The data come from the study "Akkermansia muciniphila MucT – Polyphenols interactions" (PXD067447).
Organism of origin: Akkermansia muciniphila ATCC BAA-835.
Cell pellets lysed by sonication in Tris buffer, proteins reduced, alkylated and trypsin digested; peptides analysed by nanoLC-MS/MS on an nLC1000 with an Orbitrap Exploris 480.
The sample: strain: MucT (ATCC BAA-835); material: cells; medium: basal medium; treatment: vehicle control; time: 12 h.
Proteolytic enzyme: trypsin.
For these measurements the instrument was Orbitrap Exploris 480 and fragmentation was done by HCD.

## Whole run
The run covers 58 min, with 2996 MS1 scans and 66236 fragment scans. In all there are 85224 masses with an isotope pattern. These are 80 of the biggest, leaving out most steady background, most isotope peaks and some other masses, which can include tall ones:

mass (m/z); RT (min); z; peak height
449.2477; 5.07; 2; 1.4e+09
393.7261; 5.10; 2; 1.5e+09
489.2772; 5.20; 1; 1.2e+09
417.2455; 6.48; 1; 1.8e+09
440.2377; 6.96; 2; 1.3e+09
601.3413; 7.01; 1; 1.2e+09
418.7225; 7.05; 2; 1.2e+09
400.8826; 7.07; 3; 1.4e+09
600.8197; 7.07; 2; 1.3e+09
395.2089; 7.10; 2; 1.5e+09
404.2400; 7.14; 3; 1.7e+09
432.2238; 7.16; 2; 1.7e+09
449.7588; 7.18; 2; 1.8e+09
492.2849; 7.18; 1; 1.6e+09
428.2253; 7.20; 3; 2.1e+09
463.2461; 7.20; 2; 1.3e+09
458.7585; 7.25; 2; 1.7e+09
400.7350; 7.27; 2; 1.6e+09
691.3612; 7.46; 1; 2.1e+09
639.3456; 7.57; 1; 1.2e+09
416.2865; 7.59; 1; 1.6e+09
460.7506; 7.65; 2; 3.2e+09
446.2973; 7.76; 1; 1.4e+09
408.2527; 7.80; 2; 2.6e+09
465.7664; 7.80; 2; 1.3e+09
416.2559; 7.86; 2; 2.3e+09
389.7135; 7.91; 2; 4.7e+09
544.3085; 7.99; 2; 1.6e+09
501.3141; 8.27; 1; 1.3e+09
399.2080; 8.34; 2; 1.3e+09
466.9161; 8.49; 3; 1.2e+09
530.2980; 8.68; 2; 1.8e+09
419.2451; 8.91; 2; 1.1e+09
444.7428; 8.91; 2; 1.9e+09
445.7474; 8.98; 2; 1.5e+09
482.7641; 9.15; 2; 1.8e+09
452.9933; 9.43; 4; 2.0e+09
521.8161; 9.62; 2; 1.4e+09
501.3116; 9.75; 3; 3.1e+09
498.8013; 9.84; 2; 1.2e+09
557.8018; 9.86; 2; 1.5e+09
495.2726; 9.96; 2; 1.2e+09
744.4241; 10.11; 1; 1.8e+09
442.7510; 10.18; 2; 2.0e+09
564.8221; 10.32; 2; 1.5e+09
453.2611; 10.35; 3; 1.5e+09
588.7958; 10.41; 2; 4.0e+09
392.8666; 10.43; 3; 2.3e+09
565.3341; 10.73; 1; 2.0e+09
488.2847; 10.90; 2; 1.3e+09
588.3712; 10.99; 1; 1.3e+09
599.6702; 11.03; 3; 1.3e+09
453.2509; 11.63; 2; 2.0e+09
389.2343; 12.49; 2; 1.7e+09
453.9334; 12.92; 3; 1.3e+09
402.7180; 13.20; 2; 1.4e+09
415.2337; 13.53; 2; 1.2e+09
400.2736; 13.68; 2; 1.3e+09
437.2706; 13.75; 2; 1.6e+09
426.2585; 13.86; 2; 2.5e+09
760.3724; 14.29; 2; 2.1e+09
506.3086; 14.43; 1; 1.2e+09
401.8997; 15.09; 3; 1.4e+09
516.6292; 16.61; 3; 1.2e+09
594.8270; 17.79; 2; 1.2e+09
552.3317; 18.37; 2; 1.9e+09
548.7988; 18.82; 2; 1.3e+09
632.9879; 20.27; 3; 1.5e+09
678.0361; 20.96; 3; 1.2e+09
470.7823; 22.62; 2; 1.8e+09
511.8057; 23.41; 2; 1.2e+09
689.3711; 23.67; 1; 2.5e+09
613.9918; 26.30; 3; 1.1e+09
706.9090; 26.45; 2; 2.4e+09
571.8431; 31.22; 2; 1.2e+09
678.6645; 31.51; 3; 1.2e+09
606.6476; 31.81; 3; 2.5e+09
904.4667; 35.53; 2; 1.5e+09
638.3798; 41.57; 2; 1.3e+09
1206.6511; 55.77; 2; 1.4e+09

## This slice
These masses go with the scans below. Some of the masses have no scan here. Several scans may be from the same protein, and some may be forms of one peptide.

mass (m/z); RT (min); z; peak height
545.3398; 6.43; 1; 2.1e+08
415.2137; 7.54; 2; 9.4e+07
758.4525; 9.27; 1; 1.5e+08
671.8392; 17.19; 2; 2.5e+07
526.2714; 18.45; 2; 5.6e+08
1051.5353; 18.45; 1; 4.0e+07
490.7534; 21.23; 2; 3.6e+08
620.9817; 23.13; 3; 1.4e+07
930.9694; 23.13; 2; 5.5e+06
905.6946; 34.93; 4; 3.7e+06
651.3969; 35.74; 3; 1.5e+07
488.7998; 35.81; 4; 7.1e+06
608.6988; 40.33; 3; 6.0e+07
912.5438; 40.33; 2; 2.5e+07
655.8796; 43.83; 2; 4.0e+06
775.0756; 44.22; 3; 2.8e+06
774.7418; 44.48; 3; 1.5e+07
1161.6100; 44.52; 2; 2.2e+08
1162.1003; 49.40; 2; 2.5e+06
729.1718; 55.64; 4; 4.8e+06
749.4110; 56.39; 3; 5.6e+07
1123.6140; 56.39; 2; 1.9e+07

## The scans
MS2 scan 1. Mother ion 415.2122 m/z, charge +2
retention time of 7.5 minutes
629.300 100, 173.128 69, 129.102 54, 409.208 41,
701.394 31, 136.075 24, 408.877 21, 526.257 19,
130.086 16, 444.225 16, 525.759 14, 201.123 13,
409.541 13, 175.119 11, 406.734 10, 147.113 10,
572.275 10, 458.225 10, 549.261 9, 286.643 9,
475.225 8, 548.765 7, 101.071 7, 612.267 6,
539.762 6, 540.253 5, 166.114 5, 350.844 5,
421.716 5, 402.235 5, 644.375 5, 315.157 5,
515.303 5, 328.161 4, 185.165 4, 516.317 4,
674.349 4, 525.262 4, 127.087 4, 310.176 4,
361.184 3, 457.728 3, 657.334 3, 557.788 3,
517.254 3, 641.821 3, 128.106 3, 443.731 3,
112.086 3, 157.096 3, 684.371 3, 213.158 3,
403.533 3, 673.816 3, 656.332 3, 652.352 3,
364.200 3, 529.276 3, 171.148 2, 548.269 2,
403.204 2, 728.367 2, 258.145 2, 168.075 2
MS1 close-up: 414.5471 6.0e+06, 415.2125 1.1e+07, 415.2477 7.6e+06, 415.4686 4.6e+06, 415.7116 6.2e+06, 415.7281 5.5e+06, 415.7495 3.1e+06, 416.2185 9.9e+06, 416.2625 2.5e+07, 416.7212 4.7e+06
ID: TVGPNGER
Reliability: almost certain
Protein: Type II and III secretion system protein (Amuc_1098, B2UR39)
Fragment matches: 112.086 = Imm-R-NH3, 173.128 = a2, 175.119 = y1, 201.123 = b2, 258.145 = b3, 286.643 = y5^2, 315.157 = y6^2, 361.184 = y3, 475.225 = y4, 526.257 = b6, 572.275 = y5, 612.267 = y6-NH3, 629.300 = y6, 728.367 = y7

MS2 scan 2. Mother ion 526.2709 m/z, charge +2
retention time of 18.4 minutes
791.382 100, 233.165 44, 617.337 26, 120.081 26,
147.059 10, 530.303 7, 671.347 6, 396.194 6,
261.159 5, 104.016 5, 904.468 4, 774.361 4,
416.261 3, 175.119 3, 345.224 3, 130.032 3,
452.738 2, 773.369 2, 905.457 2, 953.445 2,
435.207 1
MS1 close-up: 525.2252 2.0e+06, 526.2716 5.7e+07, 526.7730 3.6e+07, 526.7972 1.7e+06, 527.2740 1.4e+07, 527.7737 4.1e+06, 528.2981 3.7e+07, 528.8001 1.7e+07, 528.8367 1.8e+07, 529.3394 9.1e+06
ID: FIC(pam)SNAGLR
Reliability: highly likely
Protein: Type II and III secretion system protein (Amuc_1098, B2UR39)
Fragment matches: 120.081 = Imm-F, 175.119 = y1, 233.165 = a2, 261.159 = b2, 345.224 = y3, 396.194 = y7^2, 416.261 = y4, 435.207 = b3, 452.738 = y8^2, 530.303 = y5, 617.337 = y6, 773.369 = y7-H2O, 774.361 = y7-NH3, 791.382 = y7, 904.468 = y8

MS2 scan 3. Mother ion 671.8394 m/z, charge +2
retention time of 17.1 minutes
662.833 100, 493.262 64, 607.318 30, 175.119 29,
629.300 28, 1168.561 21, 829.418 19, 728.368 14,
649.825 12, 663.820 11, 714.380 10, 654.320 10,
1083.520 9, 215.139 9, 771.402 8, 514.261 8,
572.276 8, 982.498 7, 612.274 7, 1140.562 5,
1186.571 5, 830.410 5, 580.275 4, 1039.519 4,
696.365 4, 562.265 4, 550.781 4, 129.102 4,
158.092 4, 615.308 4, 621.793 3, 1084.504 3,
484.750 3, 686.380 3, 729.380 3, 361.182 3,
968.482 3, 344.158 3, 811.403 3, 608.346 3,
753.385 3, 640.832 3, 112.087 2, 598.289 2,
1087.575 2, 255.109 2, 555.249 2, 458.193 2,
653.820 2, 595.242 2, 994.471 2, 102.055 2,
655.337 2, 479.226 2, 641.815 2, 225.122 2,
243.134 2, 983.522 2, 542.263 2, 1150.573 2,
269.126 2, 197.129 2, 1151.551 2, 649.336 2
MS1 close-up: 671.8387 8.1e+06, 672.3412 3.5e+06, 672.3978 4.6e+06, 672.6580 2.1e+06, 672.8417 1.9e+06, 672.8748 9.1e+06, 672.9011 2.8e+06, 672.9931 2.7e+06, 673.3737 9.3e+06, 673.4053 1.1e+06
Against scan 1, this peptide measures about 513.25 Da heavier. Shared peaks include that scan's y1, y3, y5, y6 and y7. Moved by the same mass: scan 1's b2 to 714.380 (b6 here), b3 to 771.402 (b7 here), b6 to 1039.519 (b10 here).
ID: ELDRTVGPNGER
Reliability: almost certain
Protein: Type II and III secretion system protein (Amuc_1098, B2UR39)
Fragment matches: 102.055 = a1, 112.087 = Imm-R-NH3, 158.092 = y1-NH3, 175.119 = y1, 215.139 = a2, 225.122 = b2-H2O, 243.134 = b2, 269.126 = int. GPN, 344.158 = y3-NH3, 361.182 = y3, 458.193 = y4-NH3, 484.750 = y9-NH3^2, 493.262 = y9^2, 514.261 = b4, 542.263 = y10-NH3^2, 550.781 = y10^2, 555.249 = y5-NH3, 572.276 = y5, 598.289 = b5-NH3, 607.318 = y11^2, 612.274 = y6-NH3, 615.308 = b5, 629.300 = y6, 662.833 = precursor-H2O^2, 686.380 = a6, 696.365 = b6-H2O, 714.380 = b6, 728.368 = y7, 753.385 = b7-H2O, 771.402 = b7, 811.403 = y8-H2O, 829.418 = y8, 968.482 = y9-NH3, 982.498 = b9, 1039.519 = b10, 1083.520 = y10-NH3, 1140.562 = a11, 1168.561 = b11

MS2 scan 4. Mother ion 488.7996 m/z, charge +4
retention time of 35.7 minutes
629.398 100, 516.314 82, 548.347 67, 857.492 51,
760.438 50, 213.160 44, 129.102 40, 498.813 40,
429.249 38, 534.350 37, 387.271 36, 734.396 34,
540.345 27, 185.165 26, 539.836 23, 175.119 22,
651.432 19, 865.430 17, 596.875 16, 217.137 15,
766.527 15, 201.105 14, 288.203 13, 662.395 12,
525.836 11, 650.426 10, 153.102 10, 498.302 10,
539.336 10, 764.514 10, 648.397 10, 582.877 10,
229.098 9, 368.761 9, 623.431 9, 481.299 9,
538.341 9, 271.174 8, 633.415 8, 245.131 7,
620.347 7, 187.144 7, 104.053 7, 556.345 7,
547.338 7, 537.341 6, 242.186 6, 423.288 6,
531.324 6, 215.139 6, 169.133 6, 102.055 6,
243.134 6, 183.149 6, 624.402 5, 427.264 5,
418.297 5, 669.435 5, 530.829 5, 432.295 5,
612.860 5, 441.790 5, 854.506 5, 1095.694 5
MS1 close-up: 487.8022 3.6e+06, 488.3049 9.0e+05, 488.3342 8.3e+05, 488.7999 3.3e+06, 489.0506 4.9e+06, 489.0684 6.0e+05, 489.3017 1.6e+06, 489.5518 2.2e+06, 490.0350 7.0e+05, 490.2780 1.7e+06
ID: KIGQLKLTNVPMLEVLR
Reliability: almost certain
Protein: Type II and III secretion system protein (Amuc_1098, B2UR39)
Fragment matches: 102.055 = Imm-E, 104.053 = Imm-M, 175.119 = y1, 185.165 = int. VL-CO, 187.144 = int. LT-CO, 201.105 = int. PM-CO, 213.160 = int. VL, 215.139 = int. LT, 217.137 = int. ML-CO, 229.098 = int. PM, 242.186 = b2, 243.134 = int. LE, 245.131 = int. ML, 271.174 = y2-NH3, 288.203 = y2, 387.271 = y3, 427.264 = b4, 429.249 = y7^2, 441.790 = b8^2, 498.302 = y4-H2O, 498.813 = b9^2, 516.314 = y4, 539.836 = b10-NH3^2, 540.345 = b5, 548.347 = b10^2, 596.875 = b11^2, 629.398 = y5, 662.395 = b12^2, 760.438 = y6, 857.492 = y7, 1095.694 = b10

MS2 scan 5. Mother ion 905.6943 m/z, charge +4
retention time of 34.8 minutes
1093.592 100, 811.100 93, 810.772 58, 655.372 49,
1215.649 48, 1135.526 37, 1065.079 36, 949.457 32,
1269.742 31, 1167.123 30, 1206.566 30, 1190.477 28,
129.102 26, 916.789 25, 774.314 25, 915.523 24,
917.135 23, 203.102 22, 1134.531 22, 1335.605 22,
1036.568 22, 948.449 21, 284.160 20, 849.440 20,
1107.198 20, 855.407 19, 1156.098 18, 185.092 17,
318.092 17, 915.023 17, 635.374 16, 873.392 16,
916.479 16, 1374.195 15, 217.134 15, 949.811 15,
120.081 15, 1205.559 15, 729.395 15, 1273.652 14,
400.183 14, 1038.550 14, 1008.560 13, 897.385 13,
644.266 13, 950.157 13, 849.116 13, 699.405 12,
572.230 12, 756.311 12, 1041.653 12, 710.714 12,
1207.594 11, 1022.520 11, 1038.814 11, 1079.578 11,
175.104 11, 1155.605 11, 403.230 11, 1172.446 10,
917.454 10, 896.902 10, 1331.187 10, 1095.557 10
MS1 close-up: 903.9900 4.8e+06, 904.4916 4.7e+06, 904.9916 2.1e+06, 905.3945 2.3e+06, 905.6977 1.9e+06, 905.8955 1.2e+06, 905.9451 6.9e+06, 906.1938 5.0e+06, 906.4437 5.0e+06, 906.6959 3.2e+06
ID: TTVGDGGGEVSDDPFGGGGESSSGLKPMPSIRSLLQK
Reliability: highly likely
Protein: Type II and III secretion system protein (Amuc_1098, B2UR39)
Fragment matches: 120.081 = Imm-F, 129.102 = y1-H2O, 185.092 = b2-H2O, 203.102 = b2, 284.160 = b3-H2O, 635.374 = y11^2, 729.395 = y22^3, 756.311 = b9-H2O, 810.772 = y24^3, 811.100 = y24^3 13C, 849.116 = y25^3, 873.392 = b10, 915.023 = y17^2, 915.523 = y17^2 13C, 1036.568 = y20^2, 1041.653 = y9, 1065.079 = y21^2, 1093.592 = y22^2, 1167.123 = y23^2, 1190.477 = b13, 1215.649 = y24^2, 1269.742 = y11, 1374.195 = y27^2

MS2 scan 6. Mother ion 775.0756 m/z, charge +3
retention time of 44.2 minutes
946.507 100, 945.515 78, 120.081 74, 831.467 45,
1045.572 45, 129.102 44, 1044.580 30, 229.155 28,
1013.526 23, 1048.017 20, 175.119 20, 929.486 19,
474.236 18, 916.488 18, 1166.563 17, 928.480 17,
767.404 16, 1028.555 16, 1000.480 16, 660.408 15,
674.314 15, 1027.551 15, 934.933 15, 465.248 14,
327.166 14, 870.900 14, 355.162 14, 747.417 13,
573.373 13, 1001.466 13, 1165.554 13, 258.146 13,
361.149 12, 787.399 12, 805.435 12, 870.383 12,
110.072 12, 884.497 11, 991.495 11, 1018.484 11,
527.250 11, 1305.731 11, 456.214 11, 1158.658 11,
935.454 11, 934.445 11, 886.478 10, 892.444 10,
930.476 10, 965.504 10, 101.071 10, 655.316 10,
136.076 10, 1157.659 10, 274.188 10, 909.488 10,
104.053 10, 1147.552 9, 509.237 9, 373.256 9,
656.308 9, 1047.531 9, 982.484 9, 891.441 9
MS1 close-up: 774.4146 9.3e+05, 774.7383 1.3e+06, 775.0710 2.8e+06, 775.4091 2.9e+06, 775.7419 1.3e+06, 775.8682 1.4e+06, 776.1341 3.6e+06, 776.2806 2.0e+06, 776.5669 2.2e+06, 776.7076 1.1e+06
ID: SGISFPEGATAFLVNGNSSLVVR isolated at M+1
Reliability: about even
Other possibilities: SGISFPEGATAFLVN(deam)GNSSLVVR [less likely]
Protein: Type II and III secretion system protein (Amuc_1098, B2UR39)
Fragment matches (first sequence): 120.081 = Imm-F, 175.119 = y1, 258.146 = b3, 274.188 = y2, 327.166 = b4-H2O, 355.162 = int. PEGA, 373.256 = y3, 474.236 = b5-H2O, 527.250 = int. PEGATA, 573.373 = y5, 660.408 = y6, 831.467 = y8, 928.480 = y9-NH3, 929.486 = y9-NH3 13C, 945.515 = y9, 1000.480 = b11-H2O, 1018.484 = b11, 1027.551 = y10-NH3, 1028.555 = y10-NH3 13C, 1044.580 = y10, 1147.552 = b12-H2O, 1157.659 = y11, 1158.658 = y11 13C, 1165.554 = b12, 1166.563 = b12 13C

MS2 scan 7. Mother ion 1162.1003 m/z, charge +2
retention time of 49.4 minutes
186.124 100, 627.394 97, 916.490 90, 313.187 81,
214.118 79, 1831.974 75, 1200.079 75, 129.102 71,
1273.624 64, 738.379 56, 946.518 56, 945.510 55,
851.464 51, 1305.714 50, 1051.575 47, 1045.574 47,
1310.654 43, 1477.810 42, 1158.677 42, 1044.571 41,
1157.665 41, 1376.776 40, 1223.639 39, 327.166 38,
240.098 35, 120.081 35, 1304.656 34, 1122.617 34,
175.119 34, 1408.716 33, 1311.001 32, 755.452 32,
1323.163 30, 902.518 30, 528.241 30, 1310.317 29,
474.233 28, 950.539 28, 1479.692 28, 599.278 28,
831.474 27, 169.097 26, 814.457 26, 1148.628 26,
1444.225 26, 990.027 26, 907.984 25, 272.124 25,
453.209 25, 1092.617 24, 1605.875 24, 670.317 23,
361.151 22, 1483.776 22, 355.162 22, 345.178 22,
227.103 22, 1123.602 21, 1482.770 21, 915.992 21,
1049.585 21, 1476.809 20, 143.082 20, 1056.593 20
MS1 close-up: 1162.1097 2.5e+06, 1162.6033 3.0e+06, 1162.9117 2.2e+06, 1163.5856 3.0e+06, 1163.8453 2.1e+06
ID: SGISFPEGATAFLVN(deam)GNSSLVVR
Reliability: highly likely
Protein: Type II and III secretion system protein (Amuc_1098, B2UR39)
Fragment matches: 120.081 = Imm-F, 175.119 = y1, 272.124 = int. VN(deam)G, 327.166 = b4-H2O, 345.178 = b4, 355.162 = int. PEGA, 474.233 = b5-H2O, 814.457 = y8-NH3, 831.474 = y8, 907.984 = y18-NH3^2, 916.490 = y18^2, 946.518 = y9, 990.027 = y19^2, 1045.574 = y10, 1158.677 = y11, 1305.714 = y12, 1376.776 = y13, 1477.810 = y14, 1605.875 = y16, 1831.974 = y18

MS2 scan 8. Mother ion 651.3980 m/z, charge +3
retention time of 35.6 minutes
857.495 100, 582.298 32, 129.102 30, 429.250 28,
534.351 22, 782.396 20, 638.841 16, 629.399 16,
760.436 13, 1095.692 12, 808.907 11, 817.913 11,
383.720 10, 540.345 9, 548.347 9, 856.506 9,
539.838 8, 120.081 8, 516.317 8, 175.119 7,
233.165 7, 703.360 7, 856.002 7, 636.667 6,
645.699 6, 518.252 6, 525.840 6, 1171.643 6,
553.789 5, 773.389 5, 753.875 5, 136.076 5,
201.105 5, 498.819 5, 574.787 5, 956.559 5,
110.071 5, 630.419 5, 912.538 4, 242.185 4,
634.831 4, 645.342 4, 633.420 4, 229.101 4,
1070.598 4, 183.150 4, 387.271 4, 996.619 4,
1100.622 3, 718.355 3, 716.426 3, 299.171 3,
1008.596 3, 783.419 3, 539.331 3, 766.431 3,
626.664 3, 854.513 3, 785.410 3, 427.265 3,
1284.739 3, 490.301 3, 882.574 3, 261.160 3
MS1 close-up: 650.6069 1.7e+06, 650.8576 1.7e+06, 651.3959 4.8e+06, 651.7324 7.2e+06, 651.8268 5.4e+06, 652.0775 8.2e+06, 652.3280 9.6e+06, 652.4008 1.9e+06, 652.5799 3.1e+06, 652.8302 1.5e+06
Same neutral mass as scan 4, in a different charge state and at about the same time. Recurring here: that scan's b10^2, y1, y3, y4, y5, y6, y7 and y7^2.
ID: KIGQLKLTNVPMLEVLR
Reliability: almost certain
Protein: Type II and III secretion system protein (Amuc_1098, B2UR39)
Fragment matches: 175.119 = y1, 201.105 = int. PM-CO, 229.101 = int. PM, 242.185 = b2, 299.171 = int. IGQ, 387.271 = y3, 427.265 = b4, 429.250 = y7^2, 490.301 = b9-NH3^2, 498.819 = b9^2, 516.317 = y4, 539.838 = b10-NH3^2, 540.345 = b5, 548.347 = b10^2, 629.399 = y5, 760.436 = y6, 856.002 = y15^2, 856.506 = y15^2 13C, 857.495 = y7, 882.574 = b8, 912.538 = y16^2, 956.559 = y8, 996.619 = b9, 1070.598 = y9, 1095.692 = b10, 1171.643 = y10, 1284.739 = y11

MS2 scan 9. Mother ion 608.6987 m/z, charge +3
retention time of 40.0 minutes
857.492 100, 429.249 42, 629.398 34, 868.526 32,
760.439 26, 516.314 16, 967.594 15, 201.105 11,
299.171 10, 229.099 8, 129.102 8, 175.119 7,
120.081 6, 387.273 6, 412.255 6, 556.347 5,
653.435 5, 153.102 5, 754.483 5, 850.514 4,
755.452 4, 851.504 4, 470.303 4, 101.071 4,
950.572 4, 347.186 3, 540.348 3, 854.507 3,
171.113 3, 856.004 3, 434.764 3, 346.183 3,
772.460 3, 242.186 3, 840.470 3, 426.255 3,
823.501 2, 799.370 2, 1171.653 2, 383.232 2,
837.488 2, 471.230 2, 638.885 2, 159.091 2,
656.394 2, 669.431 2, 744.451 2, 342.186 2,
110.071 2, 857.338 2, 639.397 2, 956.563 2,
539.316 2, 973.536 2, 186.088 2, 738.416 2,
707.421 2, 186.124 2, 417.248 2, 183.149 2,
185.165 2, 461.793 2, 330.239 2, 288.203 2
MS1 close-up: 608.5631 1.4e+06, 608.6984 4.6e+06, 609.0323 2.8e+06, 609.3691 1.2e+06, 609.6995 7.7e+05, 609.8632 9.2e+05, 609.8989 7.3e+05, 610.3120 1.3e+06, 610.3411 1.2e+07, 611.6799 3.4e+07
Relative to scan 4, this peptide measures about 128.10 Da lighter. Recurring here: scan 4's y1, y2, y3, y4, y5, y6, y7 and y7^2. Moved by the same mass, divided by the ion's charge: that scan's b4 to 299.171 (b3 here), b5 to 412.255 (b4 here), b9^2 to 434.764 (b8^2 here), b10 to 967.594 (b9 here).
ID: IGQLKLTNVPMLEVLR
Reliability: almost certain
Protein: Type II and III secretion system protein (Amuc_1098, B2UR39)
Fragment matches: 101.071 = Imm-Q, 153.102 = b2-H2O, 171.113 = b2, 175.119 = y1, 186.088 = int. GQ, 201.105 = int. PM-CO, 229.099 = int. PM, 242.186 = int. LK, 288.203 = y2, 299.171 = b3, 342.186 = int. PML, 387.273 = y3, 412.255 = b4, 426.255 = b8-NH3^2, 429.249 = y7^2, 434.764 = b8^2, 471.230 = int. PMLE, 516.314 = y4, 540.348 = b5, 629.398 = y5, 653.435 = b6, 754.483 = b7, 760.439 = y6, 840.470 = y7-NH3, 850.514 = b8-H2O, 851.504 = b8-NH3, 856.004 = y15^2, 857.492 = y7, 868.526 = b8, 950.572 = b9-NH3, 956.563 = y8, 967.594 = b9, 1171.653 = y10

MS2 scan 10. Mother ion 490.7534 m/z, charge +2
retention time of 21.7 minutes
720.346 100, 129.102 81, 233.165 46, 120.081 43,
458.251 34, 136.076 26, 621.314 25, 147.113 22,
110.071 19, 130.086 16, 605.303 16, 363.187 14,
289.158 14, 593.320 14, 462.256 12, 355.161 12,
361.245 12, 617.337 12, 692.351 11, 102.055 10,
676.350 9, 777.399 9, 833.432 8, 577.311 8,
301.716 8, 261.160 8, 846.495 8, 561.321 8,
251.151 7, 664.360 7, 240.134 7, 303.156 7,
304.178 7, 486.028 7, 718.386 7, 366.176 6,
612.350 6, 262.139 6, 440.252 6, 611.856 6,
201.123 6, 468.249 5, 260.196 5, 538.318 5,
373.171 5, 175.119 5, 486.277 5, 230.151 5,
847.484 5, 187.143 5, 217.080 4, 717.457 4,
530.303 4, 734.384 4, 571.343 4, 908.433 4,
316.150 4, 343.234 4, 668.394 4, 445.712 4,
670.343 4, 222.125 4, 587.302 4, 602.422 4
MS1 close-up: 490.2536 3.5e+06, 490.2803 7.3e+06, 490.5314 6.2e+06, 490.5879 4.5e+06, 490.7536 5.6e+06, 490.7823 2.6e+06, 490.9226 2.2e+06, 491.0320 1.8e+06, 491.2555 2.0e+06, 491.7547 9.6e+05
Relative to scan 2, the neutral mass is about 71.03 Da lighter. Shared peaks include scan 2's b2, y1, y5 and y6. Moved by the same mass: that scan's y7 to 720.346, y8 to 833.432.
ID: FICSNAGLR
Reliability: almost certain
Protein: Type II and III secretion system protein (Amuc_1098, B2UR39)
Fragment matches: 120.081 = Imm-F, 175.119 = y1, 233.165 = a2, 261.160 = b2, 530.303 = y5, 617.337 = y6, 720.346 = y7, 833.432 = y8
Likely interfering peptide: RFPGYATDVVTDK (3+), giving 147.113 = y1, 262.139 = y2, 304.178 = b2, 363.187 = y3, 458.251 = b4, 462.256 = y4, 561.321 = y5, 621.314 = b5, 676.350 = y6, 692.351 = b6, 777.399 = y7

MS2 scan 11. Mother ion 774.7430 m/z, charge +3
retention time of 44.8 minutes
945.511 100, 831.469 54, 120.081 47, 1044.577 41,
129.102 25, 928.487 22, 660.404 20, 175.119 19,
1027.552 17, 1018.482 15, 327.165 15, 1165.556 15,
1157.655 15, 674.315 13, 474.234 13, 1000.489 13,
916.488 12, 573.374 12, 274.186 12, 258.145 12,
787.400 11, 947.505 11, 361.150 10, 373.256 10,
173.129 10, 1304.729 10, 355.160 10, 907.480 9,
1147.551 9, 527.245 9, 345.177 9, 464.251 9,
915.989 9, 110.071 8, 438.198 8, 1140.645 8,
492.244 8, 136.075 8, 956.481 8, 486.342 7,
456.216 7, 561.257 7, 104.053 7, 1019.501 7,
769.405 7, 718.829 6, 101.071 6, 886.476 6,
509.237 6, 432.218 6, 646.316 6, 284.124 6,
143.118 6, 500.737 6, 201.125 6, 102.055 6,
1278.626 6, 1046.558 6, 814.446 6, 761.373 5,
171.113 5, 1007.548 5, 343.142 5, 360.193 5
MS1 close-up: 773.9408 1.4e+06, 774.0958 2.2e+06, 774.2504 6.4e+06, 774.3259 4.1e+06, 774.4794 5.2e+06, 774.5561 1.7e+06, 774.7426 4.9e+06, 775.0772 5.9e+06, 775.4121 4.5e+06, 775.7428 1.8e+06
Relative to scan 7, the neutral mass is about 0.98 Da lighter. Recurring here: scan 7's b4, y1 and y8. Shifted by that mass, divided by the ion's charge: that scan's y10 to 1044.577, y12 to 1304.729, y18^2 to 915.989.
ID: SGISFPEGATAFLVNGNSSLVVR
Reliability: almost certain
Protein: Type II and III secretion system protein (Amuc_1098, B2UR39)
Fragment matches: 102.055 = Imm-E, 120.081 = Imm-F, 143.118 = int. GI-CO, 171.113 = int. GI, 173.129 = int. IS-CO, 175.119 = y1, 201.125 = int. IS, 258.145 = b3, 274.186 = y2, 284.124 = int. PEG, 327.165 = b4-H2O, 345.177 = b4, 355.160 = int. PEGA, 373.256 = y3, 464.251 = y9-H2O^2, 474.234 = b5-H2O, 486.342 = y4, 492.244 = b5, 527.245 = int. PEGATA, 573.374 = y5, 660.404 = y6, 814.446 = y8-NH3, 831.469 = y8, 907.480 = y18-NH3^2, 915.989 = y18^2, 916.488 = y18^2 13C, 928.487 = y9-NH3, 945.511 = y9, 1018.482 = b11, 1027.552 = y10-NH3, 1044.577 = y10, 1140.645 = y11-NH3, 1147.551 = b12-H2O, 1157.655 = y11, 1165.556 = b12, 1278.626 = b13, 1304.729 = y12

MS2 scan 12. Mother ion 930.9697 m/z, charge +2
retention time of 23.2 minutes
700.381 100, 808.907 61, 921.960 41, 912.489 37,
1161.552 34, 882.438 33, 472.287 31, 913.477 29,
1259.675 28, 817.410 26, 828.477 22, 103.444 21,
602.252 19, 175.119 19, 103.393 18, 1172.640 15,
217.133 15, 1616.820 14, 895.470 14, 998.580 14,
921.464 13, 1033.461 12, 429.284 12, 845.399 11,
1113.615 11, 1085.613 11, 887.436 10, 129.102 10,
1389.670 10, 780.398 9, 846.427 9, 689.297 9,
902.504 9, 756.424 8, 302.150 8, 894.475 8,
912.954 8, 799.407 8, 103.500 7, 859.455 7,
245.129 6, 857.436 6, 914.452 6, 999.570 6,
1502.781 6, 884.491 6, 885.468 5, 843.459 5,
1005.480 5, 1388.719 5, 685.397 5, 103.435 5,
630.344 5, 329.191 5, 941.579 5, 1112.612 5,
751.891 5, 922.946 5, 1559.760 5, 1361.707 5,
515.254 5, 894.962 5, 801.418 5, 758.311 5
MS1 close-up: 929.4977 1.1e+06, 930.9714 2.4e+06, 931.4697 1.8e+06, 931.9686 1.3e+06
ID: PFGGGGESSSGLKPMPSIR
Reliability: almost certain
Protein: Type II and III secretion system protein (Amuc_1098, B2UR39)
Fragment matches: 175.119 = y1, 217.133 = a2, 245.129 = b2, 302.150 = b3, 472.287 = y4, 602.252 = b7, 630.344 = y12^2, 689.297 = b8, 700.381 = y6, 751.891 = y15^2, 758.311 = b9-H2O, 780.398 = y16^2, 808.907 = y17^2, 828.477 = y7, 882.438 = y18^2, 921.960 = precursor-H2O^2, 998.580 = y9, 1033.461 = b12, 1085.613 = y10, 1161.552 = b13, 1172.640 = y11, 1259.675 = y12, 1388.719 = y13, 1502.781 = y15, 1616.820 = y17

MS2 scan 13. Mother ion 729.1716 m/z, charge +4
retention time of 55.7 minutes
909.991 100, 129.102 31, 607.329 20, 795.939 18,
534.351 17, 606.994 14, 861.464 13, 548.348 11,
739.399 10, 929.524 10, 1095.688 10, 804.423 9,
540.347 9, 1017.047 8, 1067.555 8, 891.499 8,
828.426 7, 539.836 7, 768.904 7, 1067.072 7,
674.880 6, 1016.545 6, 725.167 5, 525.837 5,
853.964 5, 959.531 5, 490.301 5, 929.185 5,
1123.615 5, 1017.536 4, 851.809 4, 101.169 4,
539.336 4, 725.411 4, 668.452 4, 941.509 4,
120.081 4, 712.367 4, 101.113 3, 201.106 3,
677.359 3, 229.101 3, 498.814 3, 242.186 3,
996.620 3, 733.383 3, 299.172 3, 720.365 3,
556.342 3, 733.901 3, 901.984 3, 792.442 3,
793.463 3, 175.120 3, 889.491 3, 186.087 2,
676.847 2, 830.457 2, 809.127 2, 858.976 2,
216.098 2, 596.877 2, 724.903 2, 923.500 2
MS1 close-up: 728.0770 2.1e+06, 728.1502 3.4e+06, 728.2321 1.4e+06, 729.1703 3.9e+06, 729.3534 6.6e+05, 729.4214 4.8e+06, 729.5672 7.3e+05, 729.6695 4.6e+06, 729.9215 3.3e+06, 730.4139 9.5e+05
Relative to scan 8, this peptide measures about 961.49 Da heavier. Shared peaks include scan 8's b2, b5, b9, b9^2, b10, b10^2 and y1. Moved by the same mass, divided by the ion's charge: scan 8's y7^2 to 909.991 (y16^2 here).
ID: KIGQLKLTNVPMLEVLRFICSNAGLR
Reliability: almost certain
Protein: Type II and III secretion system protein (Amuc_1098, B2UR39)
Fragment matches: 120.081 = Imm-F, 175.120 = y1, 186.087 = int. GQ, 201.106 = int. PM-CO, 216.098 = int. TN, 229.101 = int. PM, 242.186 = b2, 299.172 = int. IGQ, 490.301 = b9-NH3^2, 498.814 = b9^2, 539.336 = b10-H2O^2, 539.836 = b10-NH3^2, 540.347 = b5, 548.348 = b10^2, 596.877 = b11^2, 606.994 = y16^3, 607.329 = y16^3 13C, 668.452 = b6, 674.880 = y12^2, 724.903 = precursor-NH3^4, 739.399 = y13^2, 795.939 = y14^2, 861.464 = y15^2, 891.499 = y24^3, 909.991 = y16^2, 929.185 = y25^3, 929.524 = y25^3 13C, 959.531 = y17^2, 996.620 = b9, 1016.545 = y18^2, 1017.047 = y18^2 13C, 1067.072 = y19^2, 1095.688 = b10, 1123.615 = y20^2

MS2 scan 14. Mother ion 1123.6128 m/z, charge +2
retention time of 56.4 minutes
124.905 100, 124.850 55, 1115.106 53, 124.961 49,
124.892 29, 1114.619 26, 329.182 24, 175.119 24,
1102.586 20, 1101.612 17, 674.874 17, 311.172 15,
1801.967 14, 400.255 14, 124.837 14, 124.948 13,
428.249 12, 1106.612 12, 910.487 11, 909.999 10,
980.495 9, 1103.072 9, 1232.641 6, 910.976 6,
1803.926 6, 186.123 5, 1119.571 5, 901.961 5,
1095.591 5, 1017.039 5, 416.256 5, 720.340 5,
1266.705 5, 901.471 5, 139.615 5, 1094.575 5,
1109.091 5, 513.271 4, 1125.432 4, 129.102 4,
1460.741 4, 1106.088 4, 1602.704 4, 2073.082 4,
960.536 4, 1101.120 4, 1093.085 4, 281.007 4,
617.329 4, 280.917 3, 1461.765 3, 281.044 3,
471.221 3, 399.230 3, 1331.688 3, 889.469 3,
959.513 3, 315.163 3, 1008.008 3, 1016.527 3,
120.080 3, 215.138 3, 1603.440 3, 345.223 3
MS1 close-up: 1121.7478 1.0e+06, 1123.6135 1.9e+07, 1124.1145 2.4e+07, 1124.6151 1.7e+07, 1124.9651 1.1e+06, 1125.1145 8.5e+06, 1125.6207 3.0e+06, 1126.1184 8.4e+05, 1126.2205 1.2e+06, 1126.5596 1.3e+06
Compared with scan 13, the neutral mass is about 667.45 Da lighter. The peaks in common include scan 13's y1, y12^2, y16^2, y17^2 and y18^2. Moved by the same mass: that scan's b9 to 329.182 (b3 here), b10 to 428.249 (b4 here).
ID: LTNVPMLEVLRFICSNAGLR
Reliability: almost certain
Protein: Type II and III secretion system protein (Amuc_1098, B2UR39)
Fragment matches: 120.080 = Imm-F, 175.119 = y1, 215.138 = b2, 311.172 = b3-H2O, 315.163 = int. TNV, 329.182 = b3, 345.223 = y3, 399.230 = y4-NH3, 400.255 = a4, 416.256 = y4, 428.249 = b4, 471.221 = int. PMLE, 513.271 = y5-NH3, 617.329 = y6, 674.874 = y12^2, 720.340 = y7, 901.471 = y16-NH3^2, 909.999 = y16^2, 959.513 = y17^2, 980.495 = y9, 1008.008 = y18-NH3^2, 1016.527 = y18^2, 1114.619 = precursor-H2O^2, 1115.106 = precursor-NH3^2, 1119.571 = y10-NH3, 1232.641 = y11-NH3, 1266.705 = b11, 1460.741 = y13-NH3, 1801.967 = y16-NH3

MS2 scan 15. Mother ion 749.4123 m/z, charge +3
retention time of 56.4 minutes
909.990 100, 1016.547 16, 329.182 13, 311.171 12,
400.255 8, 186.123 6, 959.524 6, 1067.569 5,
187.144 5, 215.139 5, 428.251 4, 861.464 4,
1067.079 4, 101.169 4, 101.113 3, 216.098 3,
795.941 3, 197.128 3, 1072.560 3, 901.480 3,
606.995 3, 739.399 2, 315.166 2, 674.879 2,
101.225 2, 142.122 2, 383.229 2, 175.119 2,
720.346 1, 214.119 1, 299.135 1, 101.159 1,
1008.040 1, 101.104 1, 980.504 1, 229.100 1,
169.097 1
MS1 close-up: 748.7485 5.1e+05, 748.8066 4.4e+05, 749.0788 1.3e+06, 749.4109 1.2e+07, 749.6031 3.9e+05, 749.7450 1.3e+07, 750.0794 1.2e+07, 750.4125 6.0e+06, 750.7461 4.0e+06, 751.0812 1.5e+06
The same neutral mass as scan 14, at another charge and at about the same time. The peaks in common include that scan's b4, y1, y7, y9, y12^2, y16^2, y17^2 and y18^2.
ID: LTNVPMLEVLRFICSNAGLR
Reliability: almost certain
Protein: Type II and III secretion system protein (Amuc_1098, B2UR39)
Fragment matches: 175.119 = y1, 186.123 = int. NV-CO, 187.144 = a2, 197.128 = b2-H2O, 214.119 = int. NV, 215.139 = b2, 216.098 = int. TN, 229.100 = int. PM, 311.171 = b3-H2O, 315.166 = int. TNV, 329.182 = b3, 400.255 = a4, 428.251 = b4, 674.879 = y12^2, 720.346 = y7, 739.399 = y13^2, 795.941 = y14^2, 861.464 = y15^2, 901.480 = y16-NH3^2, 909.990 = y16^2, 959.524 = y17^2, 980.504 = y9, 1008.040 = y18-NH3^2, 1016.547 = y18^2, 1067.079 = y19^2

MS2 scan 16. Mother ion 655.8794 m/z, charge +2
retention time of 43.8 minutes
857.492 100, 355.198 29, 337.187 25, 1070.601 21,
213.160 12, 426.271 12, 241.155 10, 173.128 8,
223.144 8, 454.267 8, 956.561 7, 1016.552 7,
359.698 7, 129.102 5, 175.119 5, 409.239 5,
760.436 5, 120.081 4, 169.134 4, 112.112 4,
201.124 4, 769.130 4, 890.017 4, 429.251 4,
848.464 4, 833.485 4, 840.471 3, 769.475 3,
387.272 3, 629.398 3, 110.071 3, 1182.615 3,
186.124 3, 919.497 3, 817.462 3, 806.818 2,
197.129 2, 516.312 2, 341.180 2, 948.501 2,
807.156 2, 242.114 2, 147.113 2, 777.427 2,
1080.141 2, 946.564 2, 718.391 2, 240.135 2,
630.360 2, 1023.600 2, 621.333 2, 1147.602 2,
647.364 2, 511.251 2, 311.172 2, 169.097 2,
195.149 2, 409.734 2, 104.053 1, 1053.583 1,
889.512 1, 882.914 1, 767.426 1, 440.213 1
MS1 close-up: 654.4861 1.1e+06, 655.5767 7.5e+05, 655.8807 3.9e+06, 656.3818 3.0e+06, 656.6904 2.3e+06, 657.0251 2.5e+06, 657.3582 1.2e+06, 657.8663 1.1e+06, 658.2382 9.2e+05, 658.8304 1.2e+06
Relative to scan 9, this peptide measures about 513.33 Da lighter. The peaks in common include that scan's y1, y3, y4, y5, y6, y7, y7^2 and y8. Shifted by that mass: scan 9's b7 to 241.155 (b2 here), b8 to 355.198 (b3 here), b9 to 454.267 (b4 here).
ID: (+26)-LTNVPMLEVLR
Reliability: highly likely
Protein: Type II and III secretion system protein (Amuc_1098, B2UR39)
Fragment matches: 104.053 = Imm-M, 112.112 = a1, 169.134 = int. VP-CO, 175.119 = y1, 197.129 = int. VP, 213.160 = a2, 223.144 = b2-H2O, 241.155 = b2, 311.172 = int. NVP, 337.187 = b3-H2O, 355.198 = b3, 387.272 = y3, 426.271 = a4, 429.251 = y7^2, 454.267 = b4, 516.312 = y4, 629.398 = y5, 647.364 = precursor-NH3^2, 760.436 = y6, 777.427 = b7-H2O, 840.471 = y7-NH3, 857.492 = y7, 956.561 = y8, 1053.583 = y9-NH3, 1070.601 = y9

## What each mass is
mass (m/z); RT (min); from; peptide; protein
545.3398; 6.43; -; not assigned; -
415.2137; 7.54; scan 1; TVGPNGER; Type II and III secretion system protein (B2UR39)
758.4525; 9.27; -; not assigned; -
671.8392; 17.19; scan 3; ELDRTVGPNGER; Type II and III secretion system protein (B2UR39)
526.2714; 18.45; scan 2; FIC(pam)SNAGLR; Type II and III secretion system protein (B2UR39)
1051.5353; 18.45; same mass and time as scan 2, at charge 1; FIC(pam)SNAGLR; Type II and III secretion system protein (B2UR39)
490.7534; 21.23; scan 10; FICSNAGLR; Type II and III secretion system protein (B2UR39)
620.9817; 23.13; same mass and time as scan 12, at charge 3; PFGGGGESSSGLKPMPSIR; Type II and III secretion system protein (B2UR39)
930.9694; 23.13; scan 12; PFGGGGESSSGLKPMPSIR; Type II and III secretion system protein (B2UR39)
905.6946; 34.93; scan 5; TTVGDGGGEVSDDPFGGGGESSSGLKPMPSIRSLLQK; Type II and III secretion system protein (B2UR39)
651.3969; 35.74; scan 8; KIGQLKLTNVPMLEVLR; Type II and III secretion system protein (B2UR39)
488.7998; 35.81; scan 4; KIGQLKLTNVPMLEVLR; Type II and III secretion system protein (B2UR39)
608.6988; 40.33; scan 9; IGQLKLTNVPMLEVLR; Type II and III secretion system protein (B2UR39)
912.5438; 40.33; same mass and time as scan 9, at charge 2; IGQLKLTNVPMLEVLR; Type II and III secretion system protein (B2UR39)
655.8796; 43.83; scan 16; (+26)-LTNVPMLEVLR; Type II and III secretion system protein (B2UR39)
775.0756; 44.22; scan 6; SGISFPEGATAFLVNGNSSLVVR isolated at M+1 (uncertain); Type II and III secretion system protein (B2UR39)
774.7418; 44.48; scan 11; SGISFPEGATAFLVNGNSSLVVR; Type II and III secretion system protein (B2UR39)
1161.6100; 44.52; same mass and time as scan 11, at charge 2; SGISFPEGATAFLVNGNSSLVVR; Type II and III secretion system protein (B2UR39)
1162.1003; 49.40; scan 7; SGISFPEGATAFLVN(deam)GNSSLVVR; Type II and III secretion system protein (B2UR39)
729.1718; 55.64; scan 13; KIGQLKLTNVPMLEVLRFICSNAGLR; Type II and III secretion system protein (B2UR39)
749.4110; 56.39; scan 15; LTNVPMLEVLRFICSNAGLR; Type II and III secretion system protein (B2UR39)
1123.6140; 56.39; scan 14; LTNVPMLEVLRFICSNAGLR; Type II and III secretion system protein (B2UR39)

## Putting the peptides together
- Scans 1, 2, 3, 4, 5, 6, 7, 8, 9, 10, 11, 12, 13, 14, 15 and 16: 11 peptides of Type II and III secretion system protein (Amuc_1098, B2UR39). These scans cover residues 315-326, 376-401 and 438-497 of its 907 residues.